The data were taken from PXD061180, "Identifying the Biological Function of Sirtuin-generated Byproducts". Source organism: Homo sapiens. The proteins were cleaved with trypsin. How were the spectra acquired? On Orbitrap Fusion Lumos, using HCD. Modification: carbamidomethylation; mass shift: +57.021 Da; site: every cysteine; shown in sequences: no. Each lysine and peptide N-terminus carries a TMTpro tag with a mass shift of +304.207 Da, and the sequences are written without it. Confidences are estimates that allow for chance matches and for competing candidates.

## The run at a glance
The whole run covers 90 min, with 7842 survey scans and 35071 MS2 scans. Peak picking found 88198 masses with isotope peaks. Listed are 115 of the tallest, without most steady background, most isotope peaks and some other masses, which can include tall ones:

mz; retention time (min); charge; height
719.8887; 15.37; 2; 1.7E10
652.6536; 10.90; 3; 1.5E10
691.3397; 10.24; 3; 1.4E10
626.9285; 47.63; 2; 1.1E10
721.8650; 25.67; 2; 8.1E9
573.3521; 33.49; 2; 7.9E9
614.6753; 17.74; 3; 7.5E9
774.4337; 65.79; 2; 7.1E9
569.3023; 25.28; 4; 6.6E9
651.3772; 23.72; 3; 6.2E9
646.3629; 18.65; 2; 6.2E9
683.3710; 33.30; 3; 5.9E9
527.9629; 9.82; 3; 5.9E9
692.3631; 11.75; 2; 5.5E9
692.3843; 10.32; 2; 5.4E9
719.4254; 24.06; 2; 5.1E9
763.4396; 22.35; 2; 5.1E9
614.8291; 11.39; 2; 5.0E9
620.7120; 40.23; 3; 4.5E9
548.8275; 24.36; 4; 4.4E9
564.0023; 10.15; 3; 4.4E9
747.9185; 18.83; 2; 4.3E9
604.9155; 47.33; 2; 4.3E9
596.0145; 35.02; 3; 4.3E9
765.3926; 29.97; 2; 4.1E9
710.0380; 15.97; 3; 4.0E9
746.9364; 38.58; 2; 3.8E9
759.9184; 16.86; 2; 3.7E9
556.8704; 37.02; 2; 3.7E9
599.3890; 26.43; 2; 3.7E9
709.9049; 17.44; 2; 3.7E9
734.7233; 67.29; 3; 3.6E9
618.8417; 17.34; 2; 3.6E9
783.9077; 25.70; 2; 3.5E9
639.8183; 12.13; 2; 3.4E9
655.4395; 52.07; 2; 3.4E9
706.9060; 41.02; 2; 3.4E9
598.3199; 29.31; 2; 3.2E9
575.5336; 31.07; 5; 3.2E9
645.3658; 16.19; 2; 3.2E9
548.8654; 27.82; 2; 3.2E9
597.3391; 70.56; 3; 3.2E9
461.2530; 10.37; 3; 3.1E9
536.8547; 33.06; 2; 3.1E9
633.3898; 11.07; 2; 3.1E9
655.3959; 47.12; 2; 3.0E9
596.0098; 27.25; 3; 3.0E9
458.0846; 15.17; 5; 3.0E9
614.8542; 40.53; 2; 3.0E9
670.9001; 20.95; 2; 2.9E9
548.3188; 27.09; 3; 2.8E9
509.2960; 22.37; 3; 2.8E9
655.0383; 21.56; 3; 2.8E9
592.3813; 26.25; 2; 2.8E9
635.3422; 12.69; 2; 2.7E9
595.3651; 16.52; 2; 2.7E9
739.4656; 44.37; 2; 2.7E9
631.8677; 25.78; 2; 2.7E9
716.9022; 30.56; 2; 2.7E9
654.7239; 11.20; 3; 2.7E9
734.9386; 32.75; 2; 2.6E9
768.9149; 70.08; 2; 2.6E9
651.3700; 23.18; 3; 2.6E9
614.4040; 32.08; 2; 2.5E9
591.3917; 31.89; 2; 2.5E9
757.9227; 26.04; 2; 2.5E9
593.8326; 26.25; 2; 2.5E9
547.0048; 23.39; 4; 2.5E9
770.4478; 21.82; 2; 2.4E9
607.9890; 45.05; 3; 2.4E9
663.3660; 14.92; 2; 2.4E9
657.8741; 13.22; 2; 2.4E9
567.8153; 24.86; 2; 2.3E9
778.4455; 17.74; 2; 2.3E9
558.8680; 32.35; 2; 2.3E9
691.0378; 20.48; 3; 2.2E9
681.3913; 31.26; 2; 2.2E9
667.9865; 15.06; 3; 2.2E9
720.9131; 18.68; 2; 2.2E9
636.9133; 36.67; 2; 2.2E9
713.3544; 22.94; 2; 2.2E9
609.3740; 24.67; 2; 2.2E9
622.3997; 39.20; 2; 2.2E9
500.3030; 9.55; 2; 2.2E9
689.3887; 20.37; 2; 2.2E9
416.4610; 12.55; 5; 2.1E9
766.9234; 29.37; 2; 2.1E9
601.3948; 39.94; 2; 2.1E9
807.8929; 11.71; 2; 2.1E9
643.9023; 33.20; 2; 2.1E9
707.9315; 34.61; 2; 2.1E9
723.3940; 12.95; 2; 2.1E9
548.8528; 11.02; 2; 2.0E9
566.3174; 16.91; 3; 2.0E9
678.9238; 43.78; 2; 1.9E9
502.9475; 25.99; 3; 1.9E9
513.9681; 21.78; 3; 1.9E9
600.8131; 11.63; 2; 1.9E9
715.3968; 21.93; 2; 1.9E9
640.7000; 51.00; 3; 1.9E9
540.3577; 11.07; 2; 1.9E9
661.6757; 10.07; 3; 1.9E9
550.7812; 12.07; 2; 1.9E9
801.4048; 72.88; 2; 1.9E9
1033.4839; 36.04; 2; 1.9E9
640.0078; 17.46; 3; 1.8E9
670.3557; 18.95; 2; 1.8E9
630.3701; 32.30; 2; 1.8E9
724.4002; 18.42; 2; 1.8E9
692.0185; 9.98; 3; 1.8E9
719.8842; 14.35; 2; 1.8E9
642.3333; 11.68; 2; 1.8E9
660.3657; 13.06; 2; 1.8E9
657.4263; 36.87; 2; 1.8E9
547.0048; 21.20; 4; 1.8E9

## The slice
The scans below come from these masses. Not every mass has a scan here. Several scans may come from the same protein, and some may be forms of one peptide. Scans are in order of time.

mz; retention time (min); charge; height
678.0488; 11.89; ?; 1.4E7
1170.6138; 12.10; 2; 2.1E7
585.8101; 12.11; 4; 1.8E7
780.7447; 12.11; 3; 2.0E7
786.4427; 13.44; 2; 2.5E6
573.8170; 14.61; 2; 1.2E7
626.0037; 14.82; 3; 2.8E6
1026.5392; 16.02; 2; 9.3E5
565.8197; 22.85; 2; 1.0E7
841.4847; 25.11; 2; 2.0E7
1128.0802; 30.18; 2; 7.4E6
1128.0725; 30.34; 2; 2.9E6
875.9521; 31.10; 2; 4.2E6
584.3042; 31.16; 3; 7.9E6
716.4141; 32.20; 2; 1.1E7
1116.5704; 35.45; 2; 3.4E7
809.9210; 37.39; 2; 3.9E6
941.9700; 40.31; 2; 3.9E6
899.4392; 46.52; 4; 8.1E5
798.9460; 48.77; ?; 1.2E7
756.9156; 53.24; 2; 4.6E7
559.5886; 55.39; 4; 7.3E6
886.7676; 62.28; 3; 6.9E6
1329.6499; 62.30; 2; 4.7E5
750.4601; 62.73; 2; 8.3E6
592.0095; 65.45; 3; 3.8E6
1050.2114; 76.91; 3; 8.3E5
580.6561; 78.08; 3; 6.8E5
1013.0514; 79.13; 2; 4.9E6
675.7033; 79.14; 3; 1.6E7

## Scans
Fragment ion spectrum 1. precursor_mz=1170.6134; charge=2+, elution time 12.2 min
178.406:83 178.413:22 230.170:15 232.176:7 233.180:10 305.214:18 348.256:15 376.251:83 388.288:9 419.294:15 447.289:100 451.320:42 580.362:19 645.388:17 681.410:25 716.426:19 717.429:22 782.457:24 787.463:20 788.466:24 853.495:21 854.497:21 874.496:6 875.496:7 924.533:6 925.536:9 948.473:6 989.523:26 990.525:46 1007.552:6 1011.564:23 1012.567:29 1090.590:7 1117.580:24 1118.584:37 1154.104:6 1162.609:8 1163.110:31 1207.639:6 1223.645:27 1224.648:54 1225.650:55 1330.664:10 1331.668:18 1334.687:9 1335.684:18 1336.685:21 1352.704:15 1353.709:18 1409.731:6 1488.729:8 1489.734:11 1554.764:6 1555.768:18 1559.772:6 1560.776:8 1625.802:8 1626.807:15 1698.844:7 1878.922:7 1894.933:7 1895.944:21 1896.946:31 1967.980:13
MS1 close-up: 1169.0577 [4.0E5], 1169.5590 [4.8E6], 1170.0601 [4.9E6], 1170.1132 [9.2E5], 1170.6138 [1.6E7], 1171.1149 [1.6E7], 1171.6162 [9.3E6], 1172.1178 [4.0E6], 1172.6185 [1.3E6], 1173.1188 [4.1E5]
Peak labels:
447.289: b2
376.251: b1
451.320: y1
1012.567: y7 isotope
1223.645: y9
989.523: b8
681.410: y3
782.457: y4
1117.580: b9
1011.564: y7
854.497: y5 isotope
853.495: y5
787.463: b6
716.426: b5
580.362: y2
305.214: tag ion
645.388: b4
419.294: a2
348.256: a1
1334.687: y10-NH3
875.496: b7 isotope
924.533: y6
874.496: b7
Match: AAPTAASDQPDSAATTEK [firm]
Protein: Partner of Y14 and mago (PYM1, Q9BRP8)

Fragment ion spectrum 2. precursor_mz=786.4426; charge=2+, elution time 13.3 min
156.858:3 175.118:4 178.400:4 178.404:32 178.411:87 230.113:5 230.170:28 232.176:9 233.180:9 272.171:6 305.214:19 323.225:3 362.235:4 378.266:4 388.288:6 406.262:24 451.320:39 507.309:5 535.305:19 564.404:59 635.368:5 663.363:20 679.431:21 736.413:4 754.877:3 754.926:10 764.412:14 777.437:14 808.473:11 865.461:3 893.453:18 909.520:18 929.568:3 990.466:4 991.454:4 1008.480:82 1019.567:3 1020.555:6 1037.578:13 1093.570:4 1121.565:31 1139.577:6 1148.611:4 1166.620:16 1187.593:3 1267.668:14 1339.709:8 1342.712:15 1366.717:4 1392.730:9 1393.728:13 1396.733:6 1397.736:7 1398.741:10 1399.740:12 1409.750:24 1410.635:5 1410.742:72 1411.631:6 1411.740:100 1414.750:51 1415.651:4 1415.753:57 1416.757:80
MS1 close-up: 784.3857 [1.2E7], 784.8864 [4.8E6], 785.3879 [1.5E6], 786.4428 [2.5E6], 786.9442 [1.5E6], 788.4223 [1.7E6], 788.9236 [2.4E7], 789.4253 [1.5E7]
Peak labels:
1008.480: b6
564.404: y2
451.320: y1
1121.565: b7
406.262: b1
679.431: y3
663.363: b3
535.305: b2
305.214: tag ion
909.520: y5
893.453: b5
1166.620: y7
777.437: parent-H2O++
764.412: b4
1037.578: y6
808.473: y4
1020.555: y6-NH3
507.309: a2
635.368: a3
736.413: a4
1148.611: y7-H2O
378.266: a1
991.454: b6-NH3
1093.570: a7
990.466: b6-H2O
1019.567: y6-H2O
865.461: a5
Match: TEQTEDLK [firm]
Protein: Serine/threonine-protein phosphatase CPPED1 (CPPED1, Q9BRF8)

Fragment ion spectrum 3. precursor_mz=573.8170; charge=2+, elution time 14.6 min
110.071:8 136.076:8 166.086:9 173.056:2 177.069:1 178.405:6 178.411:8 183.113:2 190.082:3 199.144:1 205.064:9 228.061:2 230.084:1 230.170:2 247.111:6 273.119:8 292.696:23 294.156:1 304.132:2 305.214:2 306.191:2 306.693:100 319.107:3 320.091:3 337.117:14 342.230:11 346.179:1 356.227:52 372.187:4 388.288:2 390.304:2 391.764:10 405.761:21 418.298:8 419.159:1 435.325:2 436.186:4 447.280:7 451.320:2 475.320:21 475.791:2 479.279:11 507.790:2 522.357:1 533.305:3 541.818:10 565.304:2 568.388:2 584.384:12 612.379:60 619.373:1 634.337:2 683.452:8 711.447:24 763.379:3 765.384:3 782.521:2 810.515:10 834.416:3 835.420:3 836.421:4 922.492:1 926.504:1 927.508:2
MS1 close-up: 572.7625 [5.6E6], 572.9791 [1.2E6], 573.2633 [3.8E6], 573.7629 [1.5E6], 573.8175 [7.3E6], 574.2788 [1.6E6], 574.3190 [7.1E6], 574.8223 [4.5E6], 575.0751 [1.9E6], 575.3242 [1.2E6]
Peak labels:
612.379: b3
356.227: b4++
711.447: b4
405.761: b5++
475.320: b2
337.117: y3
584.384: a3
479.279: b6++
541.818: parent-CH4SO++
810.515: b5
205.064: internal-M[Oxidation]G
273.119: y3-CH4SO
683.452: a4
418.298: b1
110.071: H immonium
247.111: internal-VM[Oxidation]
372.187: y4-CH4SO
436.186: y4
190.082: y2
320.091: y3-NH3
319.107: y3-H2O
565.304: parent-NH3++
305.214: tag ion
173.056: y2-NH3
304.132: internal-VM[Oxidation]G
507.790: b7++
390.304: a1
782.521: a5
177.069: internal-M[Oxidation]G-CO
346.179: internal-VVM[Oxidation]
199.144: internal-VV
419.159: y4-NH3
294.156: internal-GHV
Match: LGHVVM[Oxidation]GN [firm]
Protein: Eukaryotic translation initiation factor 3 subunit E (EIF3E, P60228)

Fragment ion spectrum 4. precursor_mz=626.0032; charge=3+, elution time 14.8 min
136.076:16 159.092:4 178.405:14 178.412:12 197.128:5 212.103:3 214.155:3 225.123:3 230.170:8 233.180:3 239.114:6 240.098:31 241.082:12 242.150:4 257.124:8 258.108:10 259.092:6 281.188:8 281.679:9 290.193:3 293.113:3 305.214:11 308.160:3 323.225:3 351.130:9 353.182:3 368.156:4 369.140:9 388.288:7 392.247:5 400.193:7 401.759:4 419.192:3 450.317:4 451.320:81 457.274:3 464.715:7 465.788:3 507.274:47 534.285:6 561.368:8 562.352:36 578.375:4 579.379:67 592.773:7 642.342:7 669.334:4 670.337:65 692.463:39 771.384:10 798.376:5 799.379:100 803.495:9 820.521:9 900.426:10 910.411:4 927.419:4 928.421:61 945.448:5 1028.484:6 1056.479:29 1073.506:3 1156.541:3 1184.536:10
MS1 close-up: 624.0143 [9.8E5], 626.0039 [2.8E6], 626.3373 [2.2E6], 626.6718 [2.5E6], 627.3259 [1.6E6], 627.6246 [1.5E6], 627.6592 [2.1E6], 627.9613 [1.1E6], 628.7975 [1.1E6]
Peak labels:
799.379: b4
451.320: y1
579.379: y2
670.337: b3
928.421: b5
507.274: b2
692.463: y3
562.352: y2-NH3
240.098: internal-EQ-H2O
1056.479: b6
136.076: Y immonium
241.082: internal-EE-H2O
305.214: tag ion
771.384: a4
1184.536: b7
258.108: internal-EQ
900.426: a5
820.521: y4
281.679: y2-NH3++
803.495: y4-NH3
561.368: y2-H2O
257.124: internal-QQ
642.342: a3
259.092: internal-EE
1028.484: a6
392.247: b1
242.150: internal-QL
910.411: b5-H2O
214.155: internal-QL-CO
290.193: y2++
1156.541: a7
293.113: internal-YE
Match: SDYEEQQLQK [firm]
Protein: RNA demethylase ALKBH5 (ALKBH5, Q6P6C2)

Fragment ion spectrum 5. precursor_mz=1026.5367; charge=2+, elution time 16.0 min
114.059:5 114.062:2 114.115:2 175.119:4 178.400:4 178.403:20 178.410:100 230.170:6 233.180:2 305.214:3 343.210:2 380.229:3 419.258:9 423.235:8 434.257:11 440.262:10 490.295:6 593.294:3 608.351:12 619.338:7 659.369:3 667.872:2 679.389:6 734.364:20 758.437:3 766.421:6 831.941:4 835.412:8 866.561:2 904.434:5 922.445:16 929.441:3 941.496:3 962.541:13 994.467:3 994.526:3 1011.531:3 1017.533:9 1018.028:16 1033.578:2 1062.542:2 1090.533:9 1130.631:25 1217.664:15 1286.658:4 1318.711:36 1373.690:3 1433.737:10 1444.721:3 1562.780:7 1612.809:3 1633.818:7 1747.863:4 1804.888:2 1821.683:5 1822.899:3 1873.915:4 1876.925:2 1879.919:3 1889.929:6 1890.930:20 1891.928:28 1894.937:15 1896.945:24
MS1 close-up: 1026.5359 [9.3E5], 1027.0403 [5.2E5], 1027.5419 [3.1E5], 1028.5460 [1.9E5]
Peak labels:
1318.711: y14
1130.631: y12
734.364: b4
922.445: b6
1018.028: parent-NH3++
1217.664: y13
962.541: y10
608.351: y6
1433.737: y15
440.262: y4
1017.533: parent-H2O++
419.258: b1
1090.533: b8
835.412: b5
423.235: y4-NH3
619.338: b3
1562.780: y16
1633.818: y17
490.295: b2
766.421: y8
679.389: y7
904.434: b6-H2O
1286.658: b10
175.119: y1
1444.721: b12
1612.809: b14
1373.690: b11
305.214: tag ion
1033.578: y11
1062.542: a8
343.210: y3
Match: NAEDTSPAPVSAPAPPAR [firm]
Protein: EH domain-binding protein 1-like protein 1 (EHBP1L1, Q8N3D4)

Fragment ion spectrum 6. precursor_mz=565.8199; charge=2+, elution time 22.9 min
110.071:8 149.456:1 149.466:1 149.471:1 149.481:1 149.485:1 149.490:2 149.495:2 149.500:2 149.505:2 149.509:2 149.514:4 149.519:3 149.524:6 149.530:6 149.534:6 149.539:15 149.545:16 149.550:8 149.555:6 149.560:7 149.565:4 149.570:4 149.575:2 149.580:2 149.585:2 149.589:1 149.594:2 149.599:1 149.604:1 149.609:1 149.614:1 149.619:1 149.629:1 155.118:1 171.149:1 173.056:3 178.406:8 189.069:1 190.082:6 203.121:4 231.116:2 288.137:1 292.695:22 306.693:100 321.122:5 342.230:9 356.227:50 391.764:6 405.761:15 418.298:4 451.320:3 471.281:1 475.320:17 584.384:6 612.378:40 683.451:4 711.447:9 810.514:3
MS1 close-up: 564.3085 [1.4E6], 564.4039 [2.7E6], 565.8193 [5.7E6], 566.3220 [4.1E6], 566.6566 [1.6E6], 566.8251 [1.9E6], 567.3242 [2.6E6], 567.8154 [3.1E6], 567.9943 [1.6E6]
Relative to scan 3, this peptide measures about 15.99 Da lighter. Recurring here: that scan's b1, b2, b3, b4, b4++, b5, b5++ and y2. Shifted by that mass, divided by the ion's charge: scan 3's b6++ to 471.281, y3 to 321.122.
Peak labels:
356.227: b4++
612.378: b3
475.320: b2
405.761: b5++
711.447: b4
110.071: H immonium
190.082: y2
584.384: a3
321.122: y3
418.298: b1
683.451: a4
810.514: b5
173.056: y2-NH3
288.137: internal-VMG
471.281: b6++
Match: LGHVVMGN [firm]
Protein: Eukaryotic translation initiation factor 3 subunit E (EIF3E, P60228)

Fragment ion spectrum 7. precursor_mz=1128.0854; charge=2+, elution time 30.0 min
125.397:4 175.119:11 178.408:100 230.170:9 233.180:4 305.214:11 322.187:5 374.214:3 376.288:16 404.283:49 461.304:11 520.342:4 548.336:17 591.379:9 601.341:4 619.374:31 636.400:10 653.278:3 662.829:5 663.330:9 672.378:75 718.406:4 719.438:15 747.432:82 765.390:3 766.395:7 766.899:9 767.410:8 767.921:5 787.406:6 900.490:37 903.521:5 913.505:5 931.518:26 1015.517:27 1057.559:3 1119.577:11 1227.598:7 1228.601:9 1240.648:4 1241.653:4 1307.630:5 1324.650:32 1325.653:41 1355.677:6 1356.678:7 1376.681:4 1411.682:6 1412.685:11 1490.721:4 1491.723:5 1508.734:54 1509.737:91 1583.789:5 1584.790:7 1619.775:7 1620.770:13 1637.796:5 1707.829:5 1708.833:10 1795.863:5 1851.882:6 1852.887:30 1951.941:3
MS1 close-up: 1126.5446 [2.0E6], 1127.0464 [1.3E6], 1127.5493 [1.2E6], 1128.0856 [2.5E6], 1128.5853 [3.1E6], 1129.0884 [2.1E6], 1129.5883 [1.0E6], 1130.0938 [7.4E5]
Peak labels:
1509.737: y15 isotope
747.432: b5
672.378: y7
1508.734: y15
404.283: b1
1325.653: y13 isotope
900.490: y9
1324.650: y13
619.374: b4
1015.517: y10
931.518: b7
548.336: b3
376.288: a1
719.438: a5
1620.770: y16-NH3 isotope
461.304: b2
305.214: tag ion
1119.577: parent-NH3++
175.119: y1
1708.833: y17 isotope
591.379: a4
1228.601: y12 isotope
1619.775: y16-NH3
1584.790: b13 isotope
1227.598: y12
1356.678: b11 isotope
1411.682: y14
1355.677: b11
1851.882: y19
787.406: y8
913.505: b7-H2O
903.521: a7
1491.723: y15-H2O isotope
662.829: y13++
1707.829: y17
1637.796: b14-NH3
1307.630: y13-NH3
1583.789: b13
1241.653: b10 isotope
1490.721: y15-H2O
601.341: y6
1240.648: b10
520.342: a3
374.214: y3
653.278: internal-PPDDLD
Match: VGSAQPSPPDDLDAGGLAQR [firm]
Protein: EH domain-binding protein 1-like protein 1 (EHBP1L1, Q8N3D4)

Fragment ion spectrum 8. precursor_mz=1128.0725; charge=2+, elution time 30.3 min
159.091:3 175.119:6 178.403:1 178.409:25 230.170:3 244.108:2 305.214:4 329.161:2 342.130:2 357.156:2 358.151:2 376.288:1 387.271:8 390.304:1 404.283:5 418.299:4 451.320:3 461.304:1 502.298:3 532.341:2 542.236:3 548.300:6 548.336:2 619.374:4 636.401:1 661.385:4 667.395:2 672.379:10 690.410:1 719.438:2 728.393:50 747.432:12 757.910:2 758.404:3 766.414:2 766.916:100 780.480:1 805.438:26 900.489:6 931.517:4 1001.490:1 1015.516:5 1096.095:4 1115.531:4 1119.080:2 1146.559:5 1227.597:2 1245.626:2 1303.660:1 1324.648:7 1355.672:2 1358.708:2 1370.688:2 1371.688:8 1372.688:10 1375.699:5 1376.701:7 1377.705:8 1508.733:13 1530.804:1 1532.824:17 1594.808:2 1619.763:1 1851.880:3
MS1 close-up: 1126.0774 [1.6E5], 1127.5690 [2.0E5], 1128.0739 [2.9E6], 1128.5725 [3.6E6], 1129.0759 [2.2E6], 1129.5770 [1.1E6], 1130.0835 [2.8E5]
The same precursor as scan 7 and at about the same time. Recurring here: that scan's y1, y7, y9, y10, y12, y13, y15 and y19.
Peak labels:
1508.733: y15
747.432: b5
672.379: y7
1324.648: y13
900.489: y9
175.119: y1
404.283: b1
1015.516: y10
931.517: b7
619.374: b4
305.214: tag ion
1851.880: y19
719.438: a5
548.336: b3
1119.080: parent-H2O++
1355.672: b11
1227.597: y12
376.288: a1
1619.763: y16-NH3
461.304: b2
Match: VGSAQPSPPDDLDAGGLAQR [good]
Protein: EH domain-binding protein 1-like protein 1 (EHBP1L1, Q8N3D4)

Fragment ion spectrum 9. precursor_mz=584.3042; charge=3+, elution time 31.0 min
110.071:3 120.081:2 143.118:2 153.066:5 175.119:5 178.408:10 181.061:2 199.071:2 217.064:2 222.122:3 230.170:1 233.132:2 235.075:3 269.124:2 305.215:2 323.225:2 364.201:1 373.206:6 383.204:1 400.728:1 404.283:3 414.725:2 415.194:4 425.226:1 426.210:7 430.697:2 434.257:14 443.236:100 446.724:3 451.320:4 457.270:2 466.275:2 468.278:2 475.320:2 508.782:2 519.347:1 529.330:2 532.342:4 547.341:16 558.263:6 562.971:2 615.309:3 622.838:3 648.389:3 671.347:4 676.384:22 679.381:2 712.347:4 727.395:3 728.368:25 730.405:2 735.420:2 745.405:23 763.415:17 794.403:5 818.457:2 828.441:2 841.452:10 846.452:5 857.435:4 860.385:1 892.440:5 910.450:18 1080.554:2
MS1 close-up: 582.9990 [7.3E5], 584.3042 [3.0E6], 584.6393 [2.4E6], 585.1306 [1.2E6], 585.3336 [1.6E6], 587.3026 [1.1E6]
Peak labels:
443.236: y4
728.368: y7
745.405: b4-H2O
676.384: b3
910.450: b5
763.415: b4
547.341: b2
434.257: b1
841.452: y8
426.210: y4-NH3
558.263: y5
846.452: b5-CH4SO
892.440: b5-H2O
175.119: y1
671.347: y6
235.075: internal-SM[Oxidation]
648.389: a3
222.122: y4++
217.064: internal-SM[Oxidation]-H2O
1080.554: b7
305.215: tag ion
529.330: b2-H2O
562.971: parent-CH4SO+++
269.124: internal-PGN
735.420: a4
425.226: y4-H2O
519.347: a2
Match: ELESM[Oxidation]IGIDPGNR [firm]
Protein: D-glutamate cyclase, mitochondrial (DGLUCY, Q7Z3D6)

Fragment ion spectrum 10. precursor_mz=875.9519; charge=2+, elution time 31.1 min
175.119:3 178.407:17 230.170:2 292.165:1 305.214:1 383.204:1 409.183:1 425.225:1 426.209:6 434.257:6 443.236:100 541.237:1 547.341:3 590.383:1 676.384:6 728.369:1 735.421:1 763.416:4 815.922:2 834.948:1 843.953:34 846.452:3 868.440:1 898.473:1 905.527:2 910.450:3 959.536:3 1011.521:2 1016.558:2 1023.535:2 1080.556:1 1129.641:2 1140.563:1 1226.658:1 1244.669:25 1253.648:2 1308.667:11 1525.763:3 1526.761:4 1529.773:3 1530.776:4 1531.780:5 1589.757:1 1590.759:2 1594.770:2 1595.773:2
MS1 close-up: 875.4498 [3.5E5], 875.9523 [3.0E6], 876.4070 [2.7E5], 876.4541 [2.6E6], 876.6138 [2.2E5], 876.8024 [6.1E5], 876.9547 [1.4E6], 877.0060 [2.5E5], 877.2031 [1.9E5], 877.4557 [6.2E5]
Same neutral mass as scan 9, at another charge and at about the same time. The peaks in common include that scan's b2, b3, b4, b5, b7, y1, y4 and y7.
Peak labels:
443.236: y4
843.953: parent-CH4SO++
1244.669: b9-CH4SO
1308.667: b9
426.209: y4-NH3
676.384: b3
434.257: b1
763.416: b4
959.536: b6-CH4SO
846.452: b5-CH4SO
547.341: b2
910.450: b5
175.119: y1
1016.558: b7-CH4SO
1011.521: y10-CH4SO
1023.535: b6
1129.641: b8-CH4SO
1253.648: y12-CH4SO
1080.556: b7
425.225: y4-H2O
728.369: y7
1140.563: y11-CH4SO
305.214: tag ion
541.237: y5-NH3
735.421: a4
Match: ELESM[Oxidation]IGIDPGNR [firm]
Protein: D-glutamate cyclase, mitochondrial (DGLUCY, Q7Z3D6)

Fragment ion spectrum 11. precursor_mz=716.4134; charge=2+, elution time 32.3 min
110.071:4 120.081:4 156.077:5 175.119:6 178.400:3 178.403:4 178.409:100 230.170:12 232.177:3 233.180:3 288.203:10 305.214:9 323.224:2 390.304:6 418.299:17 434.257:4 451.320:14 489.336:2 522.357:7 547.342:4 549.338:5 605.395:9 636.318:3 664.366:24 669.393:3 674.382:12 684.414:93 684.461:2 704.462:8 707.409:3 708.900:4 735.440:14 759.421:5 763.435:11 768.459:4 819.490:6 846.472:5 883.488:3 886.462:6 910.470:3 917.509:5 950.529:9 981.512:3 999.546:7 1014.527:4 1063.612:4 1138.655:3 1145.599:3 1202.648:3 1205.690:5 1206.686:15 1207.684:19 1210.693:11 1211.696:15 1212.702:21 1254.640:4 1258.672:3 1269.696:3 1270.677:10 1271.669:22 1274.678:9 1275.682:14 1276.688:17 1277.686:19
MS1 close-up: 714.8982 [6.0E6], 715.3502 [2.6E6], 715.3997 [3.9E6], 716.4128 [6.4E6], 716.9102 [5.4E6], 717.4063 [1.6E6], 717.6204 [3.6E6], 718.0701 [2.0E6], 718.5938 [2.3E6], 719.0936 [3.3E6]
Peak labels:
684.414: parent-CH4SO++
664.366: b3
418.299: b1
735.440: a4
451.320: y1
763.435: b4
305.214: tag ion
950.529: y6-CH4SO
605.395: y3-CH4SO
704.462: y4-CH4SO
522.357: y2
390.304: a1
819.490: y5-CH4SO
549.338: b2
846.472: b5-CH4SO
917.509: b6-CH4SO
1014.527: y6
768.459: y4
707.409: parent-H2O++
669.393: y3
883.488: y5
910.470: b5
981.512: b6
Match: LMDVM[Oxidation]AK [firm]
Protein: Splicing factor 3A subunit 3 (SF3A3, Q12874)
Probably mixed in: ELPDTVGELR (2+), giving y1 175.119, y2 288.203, b2 547.342, y6 674.382, b4 759.421, y8 886.462, y9 999.546, b8 1145.599

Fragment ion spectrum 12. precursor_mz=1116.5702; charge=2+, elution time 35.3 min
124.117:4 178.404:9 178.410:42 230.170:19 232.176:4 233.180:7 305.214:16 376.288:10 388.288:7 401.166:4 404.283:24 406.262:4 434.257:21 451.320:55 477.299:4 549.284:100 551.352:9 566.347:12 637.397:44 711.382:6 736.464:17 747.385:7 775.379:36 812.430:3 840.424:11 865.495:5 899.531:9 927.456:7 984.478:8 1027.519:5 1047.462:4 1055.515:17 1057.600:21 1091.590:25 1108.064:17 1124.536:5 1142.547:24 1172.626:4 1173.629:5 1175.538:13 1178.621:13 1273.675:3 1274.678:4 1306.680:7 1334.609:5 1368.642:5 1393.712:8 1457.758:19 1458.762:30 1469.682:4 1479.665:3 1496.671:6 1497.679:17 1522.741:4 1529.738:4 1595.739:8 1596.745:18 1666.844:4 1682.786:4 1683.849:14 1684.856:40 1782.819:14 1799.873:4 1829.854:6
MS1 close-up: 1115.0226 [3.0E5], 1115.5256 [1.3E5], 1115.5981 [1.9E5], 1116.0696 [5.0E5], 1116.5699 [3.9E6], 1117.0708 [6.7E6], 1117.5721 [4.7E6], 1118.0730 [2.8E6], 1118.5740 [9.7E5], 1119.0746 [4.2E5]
Peak labels:
549.284: b2
451.320: y1
637.397: y2
775.379: b4
1458.762: y10 isotope
1057.600: y6
434.257: b1
1457.758: y10
1108.064: parent-NH3++
736.464: y3
305.214: tag ion
1683.849: y12
1175.538: b8
899.531: y4
1595.739: b12
747.385: a4
1496.671: b11
1173.629: y7 isotope
401.166: internal-PSTD
1172.626: y7
1274.678: y8 isotope
406.262: a1
1273.675: y8
Match: EDPEPSTDGTYVWK [firm]
Protein: Prenylcysteine oxidase 1 (PCYOX1, Q9UHG3)

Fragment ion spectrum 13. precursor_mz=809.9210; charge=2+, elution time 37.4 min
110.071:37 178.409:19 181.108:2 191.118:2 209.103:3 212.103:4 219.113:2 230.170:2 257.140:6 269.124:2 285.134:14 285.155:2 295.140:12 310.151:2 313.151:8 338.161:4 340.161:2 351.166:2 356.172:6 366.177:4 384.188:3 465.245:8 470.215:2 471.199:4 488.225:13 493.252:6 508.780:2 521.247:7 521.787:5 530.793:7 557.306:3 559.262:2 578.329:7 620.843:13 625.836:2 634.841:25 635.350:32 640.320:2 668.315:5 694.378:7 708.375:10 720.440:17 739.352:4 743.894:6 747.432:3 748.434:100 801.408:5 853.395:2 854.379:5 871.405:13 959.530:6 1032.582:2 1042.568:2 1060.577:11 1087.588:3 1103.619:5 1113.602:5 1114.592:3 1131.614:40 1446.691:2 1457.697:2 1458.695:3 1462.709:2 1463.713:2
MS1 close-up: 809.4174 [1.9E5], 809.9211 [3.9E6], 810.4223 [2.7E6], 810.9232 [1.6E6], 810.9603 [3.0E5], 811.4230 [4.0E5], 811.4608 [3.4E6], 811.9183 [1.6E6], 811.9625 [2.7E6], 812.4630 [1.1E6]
Peak labels:
748.434: b4
1131.614: b8
110.071: H immonium
635.350: b3
634.841: b9++
720.440: a4
285.134: internal-HF
871.405: y8
488.225: y4
295.140: internal-PNT-H2O
1060.577: b7
708.375: b10++
465.245: b1
313.151: internal-PNT
521.247: internal-PNTAH
578.329: b2
356.172: internal-AHF
257.140: internal-HF-CO
959.530: b6
743.894: b11++
801.408: parent-NH3++
1113.602: b8-H2O
1103.619: a8
854.379: y8-NH3
668.315: internal-PNTAHF
212.103: internal-PN
471.199: y4-NH3
384.188: internal-PNTA
209.103: internal-AH
1114.592: b8-NH3
1042.568: b7-H2O
219.113: internal-FA
351.166: y3
181.108: internal-AH-CO
559.262: y5
625.836: b9-H2O++
191.118: internal-FA-CO
470.215: y4-H2O
310.151: internal-TAH
853.395: y8-H2O
1032.582: a7
Match: CLGIPNTAHFAN [firm]
Protein: Splicing factor 3A subunit 3 (SF3A3, Q12874)

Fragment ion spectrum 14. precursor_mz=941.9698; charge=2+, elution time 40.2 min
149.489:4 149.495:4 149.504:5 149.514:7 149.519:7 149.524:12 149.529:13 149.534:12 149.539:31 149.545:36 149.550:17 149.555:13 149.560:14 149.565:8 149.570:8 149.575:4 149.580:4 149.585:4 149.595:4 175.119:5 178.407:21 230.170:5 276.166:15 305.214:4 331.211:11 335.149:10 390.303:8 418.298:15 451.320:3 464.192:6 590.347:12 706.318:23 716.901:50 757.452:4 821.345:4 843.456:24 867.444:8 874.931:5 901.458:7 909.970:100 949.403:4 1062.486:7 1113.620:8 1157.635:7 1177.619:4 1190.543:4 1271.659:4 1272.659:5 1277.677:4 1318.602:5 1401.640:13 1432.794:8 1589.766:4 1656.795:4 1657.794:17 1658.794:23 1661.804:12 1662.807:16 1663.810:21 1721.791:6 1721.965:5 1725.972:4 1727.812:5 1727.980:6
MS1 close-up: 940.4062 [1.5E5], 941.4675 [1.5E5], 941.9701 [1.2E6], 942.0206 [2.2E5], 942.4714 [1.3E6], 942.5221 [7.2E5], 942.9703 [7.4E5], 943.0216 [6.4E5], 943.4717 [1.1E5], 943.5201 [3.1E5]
Peak labels:
909.970: parent-CH4SO++
706.318: y5
418.298: b1
1401.640: y11-CH4SO
335.149: y2
390.303: a1
1113.620: b7-CH4SO
1062.486: y8
464.192: y3
1318.602: y10
175.119: y1
305.214: tag ion
821.345: y6
757.452: b4-CH4SO
1190.543: y9
1177.619: b7
949.403: y7
Match: LM[Oxidation]QQLQDLEECR [good]
Protein: Protein LZIC (LZIC, Q8WZA0)

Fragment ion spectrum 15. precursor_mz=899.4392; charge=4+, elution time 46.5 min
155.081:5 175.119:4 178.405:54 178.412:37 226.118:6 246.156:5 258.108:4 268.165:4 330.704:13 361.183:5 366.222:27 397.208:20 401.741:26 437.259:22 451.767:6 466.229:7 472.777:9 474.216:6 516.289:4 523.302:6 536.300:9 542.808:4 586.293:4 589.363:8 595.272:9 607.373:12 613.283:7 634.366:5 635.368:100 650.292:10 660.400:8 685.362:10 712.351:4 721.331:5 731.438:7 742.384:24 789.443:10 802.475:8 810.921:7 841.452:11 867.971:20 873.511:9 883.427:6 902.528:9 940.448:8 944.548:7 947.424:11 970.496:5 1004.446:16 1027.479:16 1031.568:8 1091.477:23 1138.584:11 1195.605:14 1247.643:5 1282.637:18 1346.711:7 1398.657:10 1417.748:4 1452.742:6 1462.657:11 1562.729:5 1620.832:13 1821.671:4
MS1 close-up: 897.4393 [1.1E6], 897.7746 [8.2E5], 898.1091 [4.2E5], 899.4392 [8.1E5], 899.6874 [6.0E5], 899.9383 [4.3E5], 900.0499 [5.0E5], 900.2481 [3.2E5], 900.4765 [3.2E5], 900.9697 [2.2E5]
Peak labels:
635.368: b4
1091.477: y11
397.208: internal-PGLE
1027.479: y11-CH4SO
1004.446: y10
607.373: a4
947.424: y9
1462.657: y16
1398.657: y16-CH4SO
650.292: y6
789.443: b6
902.528: b7
536.300: b3
1031.568: b8
940.448: y10-CH4SO
1346.711: b11
613.283: internal-PGLESE
883.427: y9-CH4SO
474.216: y9++
1247.643: b10
721.331: y7
246.156: y2
586.293: y6-CH4SO
175.119: y1
268.165: internal-PGL
1417.748: b12
258.108: internal-EAG
Match: SSGVPGLESEVAGAQETEVGGSGISGPEAGM[Oxidation]AEAR via the M+1 peak [good]
Protein: EH domain-binding protein 1-like protein 1 (EHBP1L1, Q8N3D4)

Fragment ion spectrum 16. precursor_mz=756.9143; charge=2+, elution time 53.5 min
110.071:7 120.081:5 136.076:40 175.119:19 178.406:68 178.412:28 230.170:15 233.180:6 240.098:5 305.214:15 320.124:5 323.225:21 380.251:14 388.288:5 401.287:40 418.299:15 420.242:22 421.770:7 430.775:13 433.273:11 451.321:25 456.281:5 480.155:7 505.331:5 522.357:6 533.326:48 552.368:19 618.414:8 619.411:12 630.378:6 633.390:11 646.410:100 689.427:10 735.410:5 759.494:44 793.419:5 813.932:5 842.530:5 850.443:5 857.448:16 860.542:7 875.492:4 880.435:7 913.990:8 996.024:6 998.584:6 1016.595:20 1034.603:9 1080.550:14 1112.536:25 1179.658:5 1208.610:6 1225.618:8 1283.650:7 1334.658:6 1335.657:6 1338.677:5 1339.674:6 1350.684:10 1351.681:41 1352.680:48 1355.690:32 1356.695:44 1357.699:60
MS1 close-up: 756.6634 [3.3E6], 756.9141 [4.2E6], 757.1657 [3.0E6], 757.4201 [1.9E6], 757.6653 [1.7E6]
Peak labels:
401.287: y3
1112.536: b7
175.119: y1
305.214: tag ion
1080.550: y9
633.390: b3
433.273: b1
1225.618: b8
880.435: y7
793.419: b4
120.081: F immonium
850.443: b5
Match: QTVCGFDLLR [good]
Protein: Inositol hexakisphosphate and diphosphoinositol-pentakisphosphate kinase 2 (PPIP5K2, O43314) (or a close relative)

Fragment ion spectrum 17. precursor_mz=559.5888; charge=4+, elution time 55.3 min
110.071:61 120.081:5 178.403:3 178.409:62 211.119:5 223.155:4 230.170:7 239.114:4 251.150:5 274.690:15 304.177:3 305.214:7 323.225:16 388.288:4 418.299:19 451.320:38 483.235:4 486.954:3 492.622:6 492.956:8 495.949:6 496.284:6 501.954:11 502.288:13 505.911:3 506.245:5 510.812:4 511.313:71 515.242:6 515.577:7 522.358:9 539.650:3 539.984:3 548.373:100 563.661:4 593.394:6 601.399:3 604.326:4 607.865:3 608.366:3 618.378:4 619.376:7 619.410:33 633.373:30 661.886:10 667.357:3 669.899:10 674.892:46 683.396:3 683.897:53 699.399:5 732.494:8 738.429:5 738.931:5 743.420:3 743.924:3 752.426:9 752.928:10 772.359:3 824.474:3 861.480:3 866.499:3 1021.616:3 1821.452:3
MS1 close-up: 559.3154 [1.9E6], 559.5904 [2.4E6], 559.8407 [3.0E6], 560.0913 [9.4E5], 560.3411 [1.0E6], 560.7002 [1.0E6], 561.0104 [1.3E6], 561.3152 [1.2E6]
Peak labels: none
Match: unknown

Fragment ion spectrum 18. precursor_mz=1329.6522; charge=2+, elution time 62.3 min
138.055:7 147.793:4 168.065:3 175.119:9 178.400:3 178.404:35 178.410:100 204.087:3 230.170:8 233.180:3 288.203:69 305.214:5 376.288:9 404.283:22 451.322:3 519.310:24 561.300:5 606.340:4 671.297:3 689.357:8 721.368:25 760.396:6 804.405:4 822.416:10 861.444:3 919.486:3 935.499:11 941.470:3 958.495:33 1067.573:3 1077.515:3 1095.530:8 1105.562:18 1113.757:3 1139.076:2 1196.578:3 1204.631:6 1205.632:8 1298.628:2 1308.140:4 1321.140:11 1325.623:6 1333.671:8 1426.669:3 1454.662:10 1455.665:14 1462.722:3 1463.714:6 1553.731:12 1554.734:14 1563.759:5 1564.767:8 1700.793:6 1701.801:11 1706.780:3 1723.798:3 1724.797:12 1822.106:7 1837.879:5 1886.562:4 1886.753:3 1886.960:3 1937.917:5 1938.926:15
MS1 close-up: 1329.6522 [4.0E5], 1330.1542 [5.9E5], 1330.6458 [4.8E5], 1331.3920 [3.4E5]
Peak labels:
288.203: y2
958.495: y10
721.368: b4
519.310: b2
404.283: b1
1105.562: y11
1554.734: b11 isotope
1455.665: b10 isotope
1553.731: b11
1701.801: b12 isotope
935.499: b6
1321.140: parent-NH3++
822.416: b5
1454.662: b10
175.119: y1
376.288: a1
1095.530: b7
1564.767: y15 isotope
1205.632: y12 isotope
689.357: y7
1333.671: y13
1325.623: b9
1204.631: y12
1700.793: b12
760.396: y8
561.300: y5
305.214: tag ion
1563.759: y15
1937.917: y18
804.405: b5-H2O
606.340: b3
1196.578: b8
941.470: y10-NH3
861.444: y9
1723.798: y16
1426.669: a10
1077.515: b7-H2O
1706.780: y16-NH3
1462.722: y14
Match: VDSDTLCTEEVFPTAGAGTDLR [firm]
Protein: NADH-ubiquinone oxidoreductase 75 kDa subunit, mitochondrial (NDUFS1, P28331)

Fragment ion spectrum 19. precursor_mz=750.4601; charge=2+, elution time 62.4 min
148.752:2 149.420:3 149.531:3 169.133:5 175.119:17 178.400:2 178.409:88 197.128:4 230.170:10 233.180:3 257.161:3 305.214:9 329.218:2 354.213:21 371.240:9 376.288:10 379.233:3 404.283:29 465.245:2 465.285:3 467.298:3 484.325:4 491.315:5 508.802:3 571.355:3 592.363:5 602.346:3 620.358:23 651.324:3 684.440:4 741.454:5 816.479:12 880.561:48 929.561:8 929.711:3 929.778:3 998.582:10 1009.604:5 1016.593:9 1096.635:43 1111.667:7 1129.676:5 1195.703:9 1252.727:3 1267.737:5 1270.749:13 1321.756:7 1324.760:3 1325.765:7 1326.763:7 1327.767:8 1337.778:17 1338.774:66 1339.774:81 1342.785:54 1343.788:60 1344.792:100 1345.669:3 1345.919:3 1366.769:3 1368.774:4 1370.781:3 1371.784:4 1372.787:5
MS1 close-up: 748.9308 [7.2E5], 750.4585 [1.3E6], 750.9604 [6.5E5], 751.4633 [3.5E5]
Peak labels:
880.561: y8
1096.635: y10
404.283: b1
620.358: b3
354.213: y3-NH3
175.119: y1
816.479: b5
998.582: b7-H2O
376.288: a1
305.214: tag ion
1016.593: b7
371.240: y3
929.561: b6
1111.667: b8-H2O
1129.676: b8
1009.604: y9
741.454: parent-H2O++
592.363: a3
491.315: b2
484.325: y4
684.440: y6
571.355: y5
602.346: b3-H2O
467.298: y4-NH3
257.161: y2-NH3
Match: VSEPVLSLPVR [firm]
Protein: RNA demethylase ALKBH5 (ALKBH5, Q6P6C2)

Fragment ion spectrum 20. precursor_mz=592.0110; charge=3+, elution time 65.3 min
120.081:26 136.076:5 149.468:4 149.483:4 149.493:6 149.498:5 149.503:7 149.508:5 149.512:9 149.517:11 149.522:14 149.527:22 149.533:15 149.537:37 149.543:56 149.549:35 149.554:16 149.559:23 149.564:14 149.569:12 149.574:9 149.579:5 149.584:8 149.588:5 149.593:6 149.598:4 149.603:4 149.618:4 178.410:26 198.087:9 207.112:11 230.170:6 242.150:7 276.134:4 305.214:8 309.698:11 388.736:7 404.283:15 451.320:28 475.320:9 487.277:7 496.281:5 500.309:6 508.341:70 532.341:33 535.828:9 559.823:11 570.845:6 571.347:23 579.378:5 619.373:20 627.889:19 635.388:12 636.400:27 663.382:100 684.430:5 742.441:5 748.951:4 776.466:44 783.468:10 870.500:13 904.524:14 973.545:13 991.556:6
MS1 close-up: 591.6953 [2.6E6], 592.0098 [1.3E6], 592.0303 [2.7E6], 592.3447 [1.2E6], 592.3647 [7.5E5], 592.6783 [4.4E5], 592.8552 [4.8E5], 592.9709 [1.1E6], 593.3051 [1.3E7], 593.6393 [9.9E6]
Peak labels:
663.382: b4
508.341: y2
776.466: b5
532.341: b3
451.320: y1
636.400: y3
120.081: F immonium
619.373: y3-NH3
404.283: b1
904.524: b6
973.545: b7-H2O
870.500: y5
635.388: a4
783.468: y4
475.320: b2
305.214: tag ion
242.150: internal-LQ
991.556: b7
276.134: internal-FQ
Match: VAGMLQSFQGK [firm]
Protein: NADH-ubiquinone oxidoreductase 75 kDa subunit, mitochondrial (NDUFS1, P28331)

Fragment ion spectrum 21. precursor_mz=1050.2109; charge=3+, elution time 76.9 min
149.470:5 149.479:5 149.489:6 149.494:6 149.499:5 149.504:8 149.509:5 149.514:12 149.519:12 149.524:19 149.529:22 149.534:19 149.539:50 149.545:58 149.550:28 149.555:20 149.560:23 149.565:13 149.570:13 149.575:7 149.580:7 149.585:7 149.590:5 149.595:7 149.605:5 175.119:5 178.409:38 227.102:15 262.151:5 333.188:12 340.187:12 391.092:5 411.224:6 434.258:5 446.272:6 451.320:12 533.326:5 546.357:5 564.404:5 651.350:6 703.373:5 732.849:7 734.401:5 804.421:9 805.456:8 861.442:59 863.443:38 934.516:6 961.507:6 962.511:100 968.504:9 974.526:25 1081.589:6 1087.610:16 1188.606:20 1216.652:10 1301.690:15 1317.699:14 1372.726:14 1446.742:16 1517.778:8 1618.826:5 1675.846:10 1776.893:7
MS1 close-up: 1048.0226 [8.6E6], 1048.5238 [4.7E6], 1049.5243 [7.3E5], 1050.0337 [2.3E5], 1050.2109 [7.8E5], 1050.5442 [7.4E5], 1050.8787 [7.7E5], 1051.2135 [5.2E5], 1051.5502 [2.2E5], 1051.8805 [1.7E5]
Peak labels:
962.511: b7
861.442: y8
863.443: b6
974.526: y9
1188.606: b9
1087.610: y10
1446.742: y13
227.102: internal-PE
1301.690: b10
1372.726: b11
1317.699: y12
333.188: y3
340.187: internal-PEI
1216.652: y11
1675.846: y16
804.421: y7
1517.778: y14
1776.893: y17
446.272: y4
934.516: a7
411.224: internal-PEIA
1618.826: y15
434.258: b1
703.373: y6
262.151: y2
175.119: y1
533.326: b2
734.401: b5
Match: EVGGSEVPEIATGTAETEILGTQEIASR [firm]
Protein: EH domain-binding protein 1-like protein 1 (EHBP1L1, Q8N3D4)

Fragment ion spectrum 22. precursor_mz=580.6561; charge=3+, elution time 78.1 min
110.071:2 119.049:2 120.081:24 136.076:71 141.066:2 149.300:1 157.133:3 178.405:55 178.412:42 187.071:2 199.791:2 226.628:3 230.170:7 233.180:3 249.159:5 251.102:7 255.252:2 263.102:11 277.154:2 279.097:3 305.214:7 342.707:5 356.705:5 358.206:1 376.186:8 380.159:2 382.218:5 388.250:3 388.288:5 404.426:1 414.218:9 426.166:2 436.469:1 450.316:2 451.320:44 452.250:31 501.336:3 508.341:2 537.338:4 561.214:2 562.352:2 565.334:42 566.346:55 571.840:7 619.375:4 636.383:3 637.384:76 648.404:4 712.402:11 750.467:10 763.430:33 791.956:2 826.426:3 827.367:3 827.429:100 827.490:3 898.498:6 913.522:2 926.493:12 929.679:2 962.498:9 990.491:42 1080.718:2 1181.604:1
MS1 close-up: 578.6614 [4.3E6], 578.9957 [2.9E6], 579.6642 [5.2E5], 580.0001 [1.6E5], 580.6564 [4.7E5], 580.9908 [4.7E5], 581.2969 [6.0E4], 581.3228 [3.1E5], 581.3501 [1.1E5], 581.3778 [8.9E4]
Peak labels:
827.429: b4
637.384: y3
136.076: Y immonium
566.346: y2
451.320: y1
565.334: b2
990.491: b5
763.430: b4-CH4SO
452.250: b1
120.081: F immonium
926.493: b5-CH4SO
263.102: internal-FD
712.402: b3
750.467: y4
962.498: a5
376.186: internal-LFD
251.102: internal-DY-CO
305.214: tag ion
249.159: internal-YL-CO
537.338: a2
648.404: b3-CH4SO
619.375: y3-H2O
501.336: b2-CH4SO
279.097: internal-DY
426.166: internal-FDY
187.071: internal-AD
277.154: internal-YL
Match: M[Oxidation]LFDYLADK [firm]
Protein: Eukaryotic translation initiation factor 3 subunit E (EIF3E, P60228)

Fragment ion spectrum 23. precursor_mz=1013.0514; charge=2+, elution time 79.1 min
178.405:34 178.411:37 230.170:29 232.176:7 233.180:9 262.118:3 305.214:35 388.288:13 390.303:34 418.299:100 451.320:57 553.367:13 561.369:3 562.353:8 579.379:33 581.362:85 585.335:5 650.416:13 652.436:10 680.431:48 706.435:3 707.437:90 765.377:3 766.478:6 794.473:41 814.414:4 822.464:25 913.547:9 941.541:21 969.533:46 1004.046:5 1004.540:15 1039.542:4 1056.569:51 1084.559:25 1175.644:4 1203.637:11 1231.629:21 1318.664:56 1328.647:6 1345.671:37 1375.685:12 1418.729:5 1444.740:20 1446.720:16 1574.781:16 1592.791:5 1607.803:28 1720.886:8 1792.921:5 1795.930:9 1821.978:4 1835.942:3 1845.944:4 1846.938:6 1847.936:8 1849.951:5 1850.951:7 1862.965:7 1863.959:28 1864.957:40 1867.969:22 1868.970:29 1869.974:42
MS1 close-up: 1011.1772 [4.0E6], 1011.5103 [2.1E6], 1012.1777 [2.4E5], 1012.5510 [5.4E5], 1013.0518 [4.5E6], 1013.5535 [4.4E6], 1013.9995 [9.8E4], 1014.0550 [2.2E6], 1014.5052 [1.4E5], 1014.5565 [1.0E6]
Peak labels:
418.299: b1
707.437: y4
581.362: b2
451.320: y1
1318.664: b8
1056.569: b6
680.431: b3
969.533: y6
794.473: b4
1345.671: y9
305.214: tag ion
390.303: a1
579.379: y2
1607.803: y11
822.464: y5
1084.559: y7
1231.629: y8
941.541: b5
1444.740: y10
1446.720: b10
1574.781: b11
1004.540: parent-NH3++
553.367: a2
650.416: y3
1375.685: b9
1203.637: b7
652.436: a3
913.547: a5
562.353: y2-NH3
766.478: a4
1328.647: y9-NH3
1418.729: a10
1004.046: parent-H2O++
1175.644: a7
1039.542: b6-NH3
561.369: y2-H2O
262.118: internal-NF
Match: LYVNFDFDGAQK [firm]
Protein: Eukaryotic translation initiation factor 3 subunit E (EIF3E, P60228)

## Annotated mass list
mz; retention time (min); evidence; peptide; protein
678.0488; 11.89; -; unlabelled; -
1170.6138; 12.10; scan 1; AAPTAASDQPDSAATTEK; PYM1
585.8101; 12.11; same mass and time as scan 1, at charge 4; AAPTAASDQPDSAATTEK; PYM1
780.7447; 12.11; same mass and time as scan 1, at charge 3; AAPTAASDQPDSAATTEK; PYM1
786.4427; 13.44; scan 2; TEQTEDLK; CPPED1
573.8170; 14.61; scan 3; LGHVVM[Oxidation]GN; EIF3E
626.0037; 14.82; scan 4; SDYEEQQLQK; ALKBH5
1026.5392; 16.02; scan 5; NAEDTSPAPVSAPAPPAR; EHBP1L1
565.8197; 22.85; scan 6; LGHVVMGN; EIF3E
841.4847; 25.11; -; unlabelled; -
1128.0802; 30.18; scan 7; VGSAQPSPPDDLDAGGLAQR; EHBP1L1
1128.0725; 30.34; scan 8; VGSAQPSPPDDLDAGGLAQR; EHBP1L1
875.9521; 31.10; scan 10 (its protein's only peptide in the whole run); ELESM[Oxidation]IGIDPGNR; DGLUCY (rests on one peptide)
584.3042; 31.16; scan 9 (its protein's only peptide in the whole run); ELESM[Oxidation]IGIDPGNR; DGLUCY (rests on one peptide)
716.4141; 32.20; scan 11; LMDVM[Oxidation]AK; SF3A3
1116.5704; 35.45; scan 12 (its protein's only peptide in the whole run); EDPEPSTDGTYVWK; PCYOX1 (rests on one peptide)
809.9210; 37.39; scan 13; CLGIPNTAHFAN; SF3A3
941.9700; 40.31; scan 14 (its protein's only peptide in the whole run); LM[Oxidation]QQLQDLEECR; LZIC (rests on one peptide)
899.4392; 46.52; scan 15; SSGVPGLESEVAGAQETEVGGSGISGPEAGM[Oxidation]AEAR via the M+1 peak; EHBP1L1
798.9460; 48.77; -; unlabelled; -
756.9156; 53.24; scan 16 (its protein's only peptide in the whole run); QTVCGFDLLR; PPIP5K2 (or a close relative) (rests on one peptide)
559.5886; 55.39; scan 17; unlabelled; -
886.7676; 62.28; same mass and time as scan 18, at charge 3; VDSDTLCTEEVFPTAGAGTDLR; NDUFS1
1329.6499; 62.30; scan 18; VDSDTLCTEEVFPTAGAGTDLR; NDUFS1
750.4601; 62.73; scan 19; VSEPVLSLPVR; ALKBH5
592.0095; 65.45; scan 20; VAGMLQSFQGK; NDUFS1
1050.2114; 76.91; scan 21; EVGGSEVPEIATGTAETEILGTQEIASR; EHBP1L1
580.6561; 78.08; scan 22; M[Oxidation]LFDYLADK; EIF3E
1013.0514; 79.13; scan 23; LYVNFDFDGAQK; EIF3E
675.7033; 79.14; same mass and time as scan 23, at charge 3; LYVNFDFDGAQK; EIF3E

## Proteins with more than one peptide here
- Scans 3, 6, 22 and 23: 3 peptides of Eukaryotic translation initiation factor 3 subunit E (EIF3E, P60228). These scans cover residues 112-120, 299-310 and 388-395 of its 445 residues.
- Scans 4 and 19: 2 peptides of RNA demethylase ALKBH5 (ALKBH5, Q6P6C2). These scans cover residues 69-78 and 239-249 of its 394 residues.
- Scans 5, 7, 8, 15 and 21: 4 peptides of EH domain-binding protein 1-like protein 1 (EHBP1L1, Q8N3D4). These scans cover residues 240-257, 800-862 and 1162-1181 of its 1523 residues.
- Scans 11 and 13: 2 peptides of Splicing factor 3A subunit 3 (SF3A3, Q12874). These scans cover residues 18-24 and 437-448 of its 501 residues.
- Scans 18 and 20: 2 peptides of NADH-ubiquinone oxidoreductase 75 kDa subunit, mitochondrial (NDUFS1, P28331). These scans cover residues 326-336 and 361-382 of its 727 residues.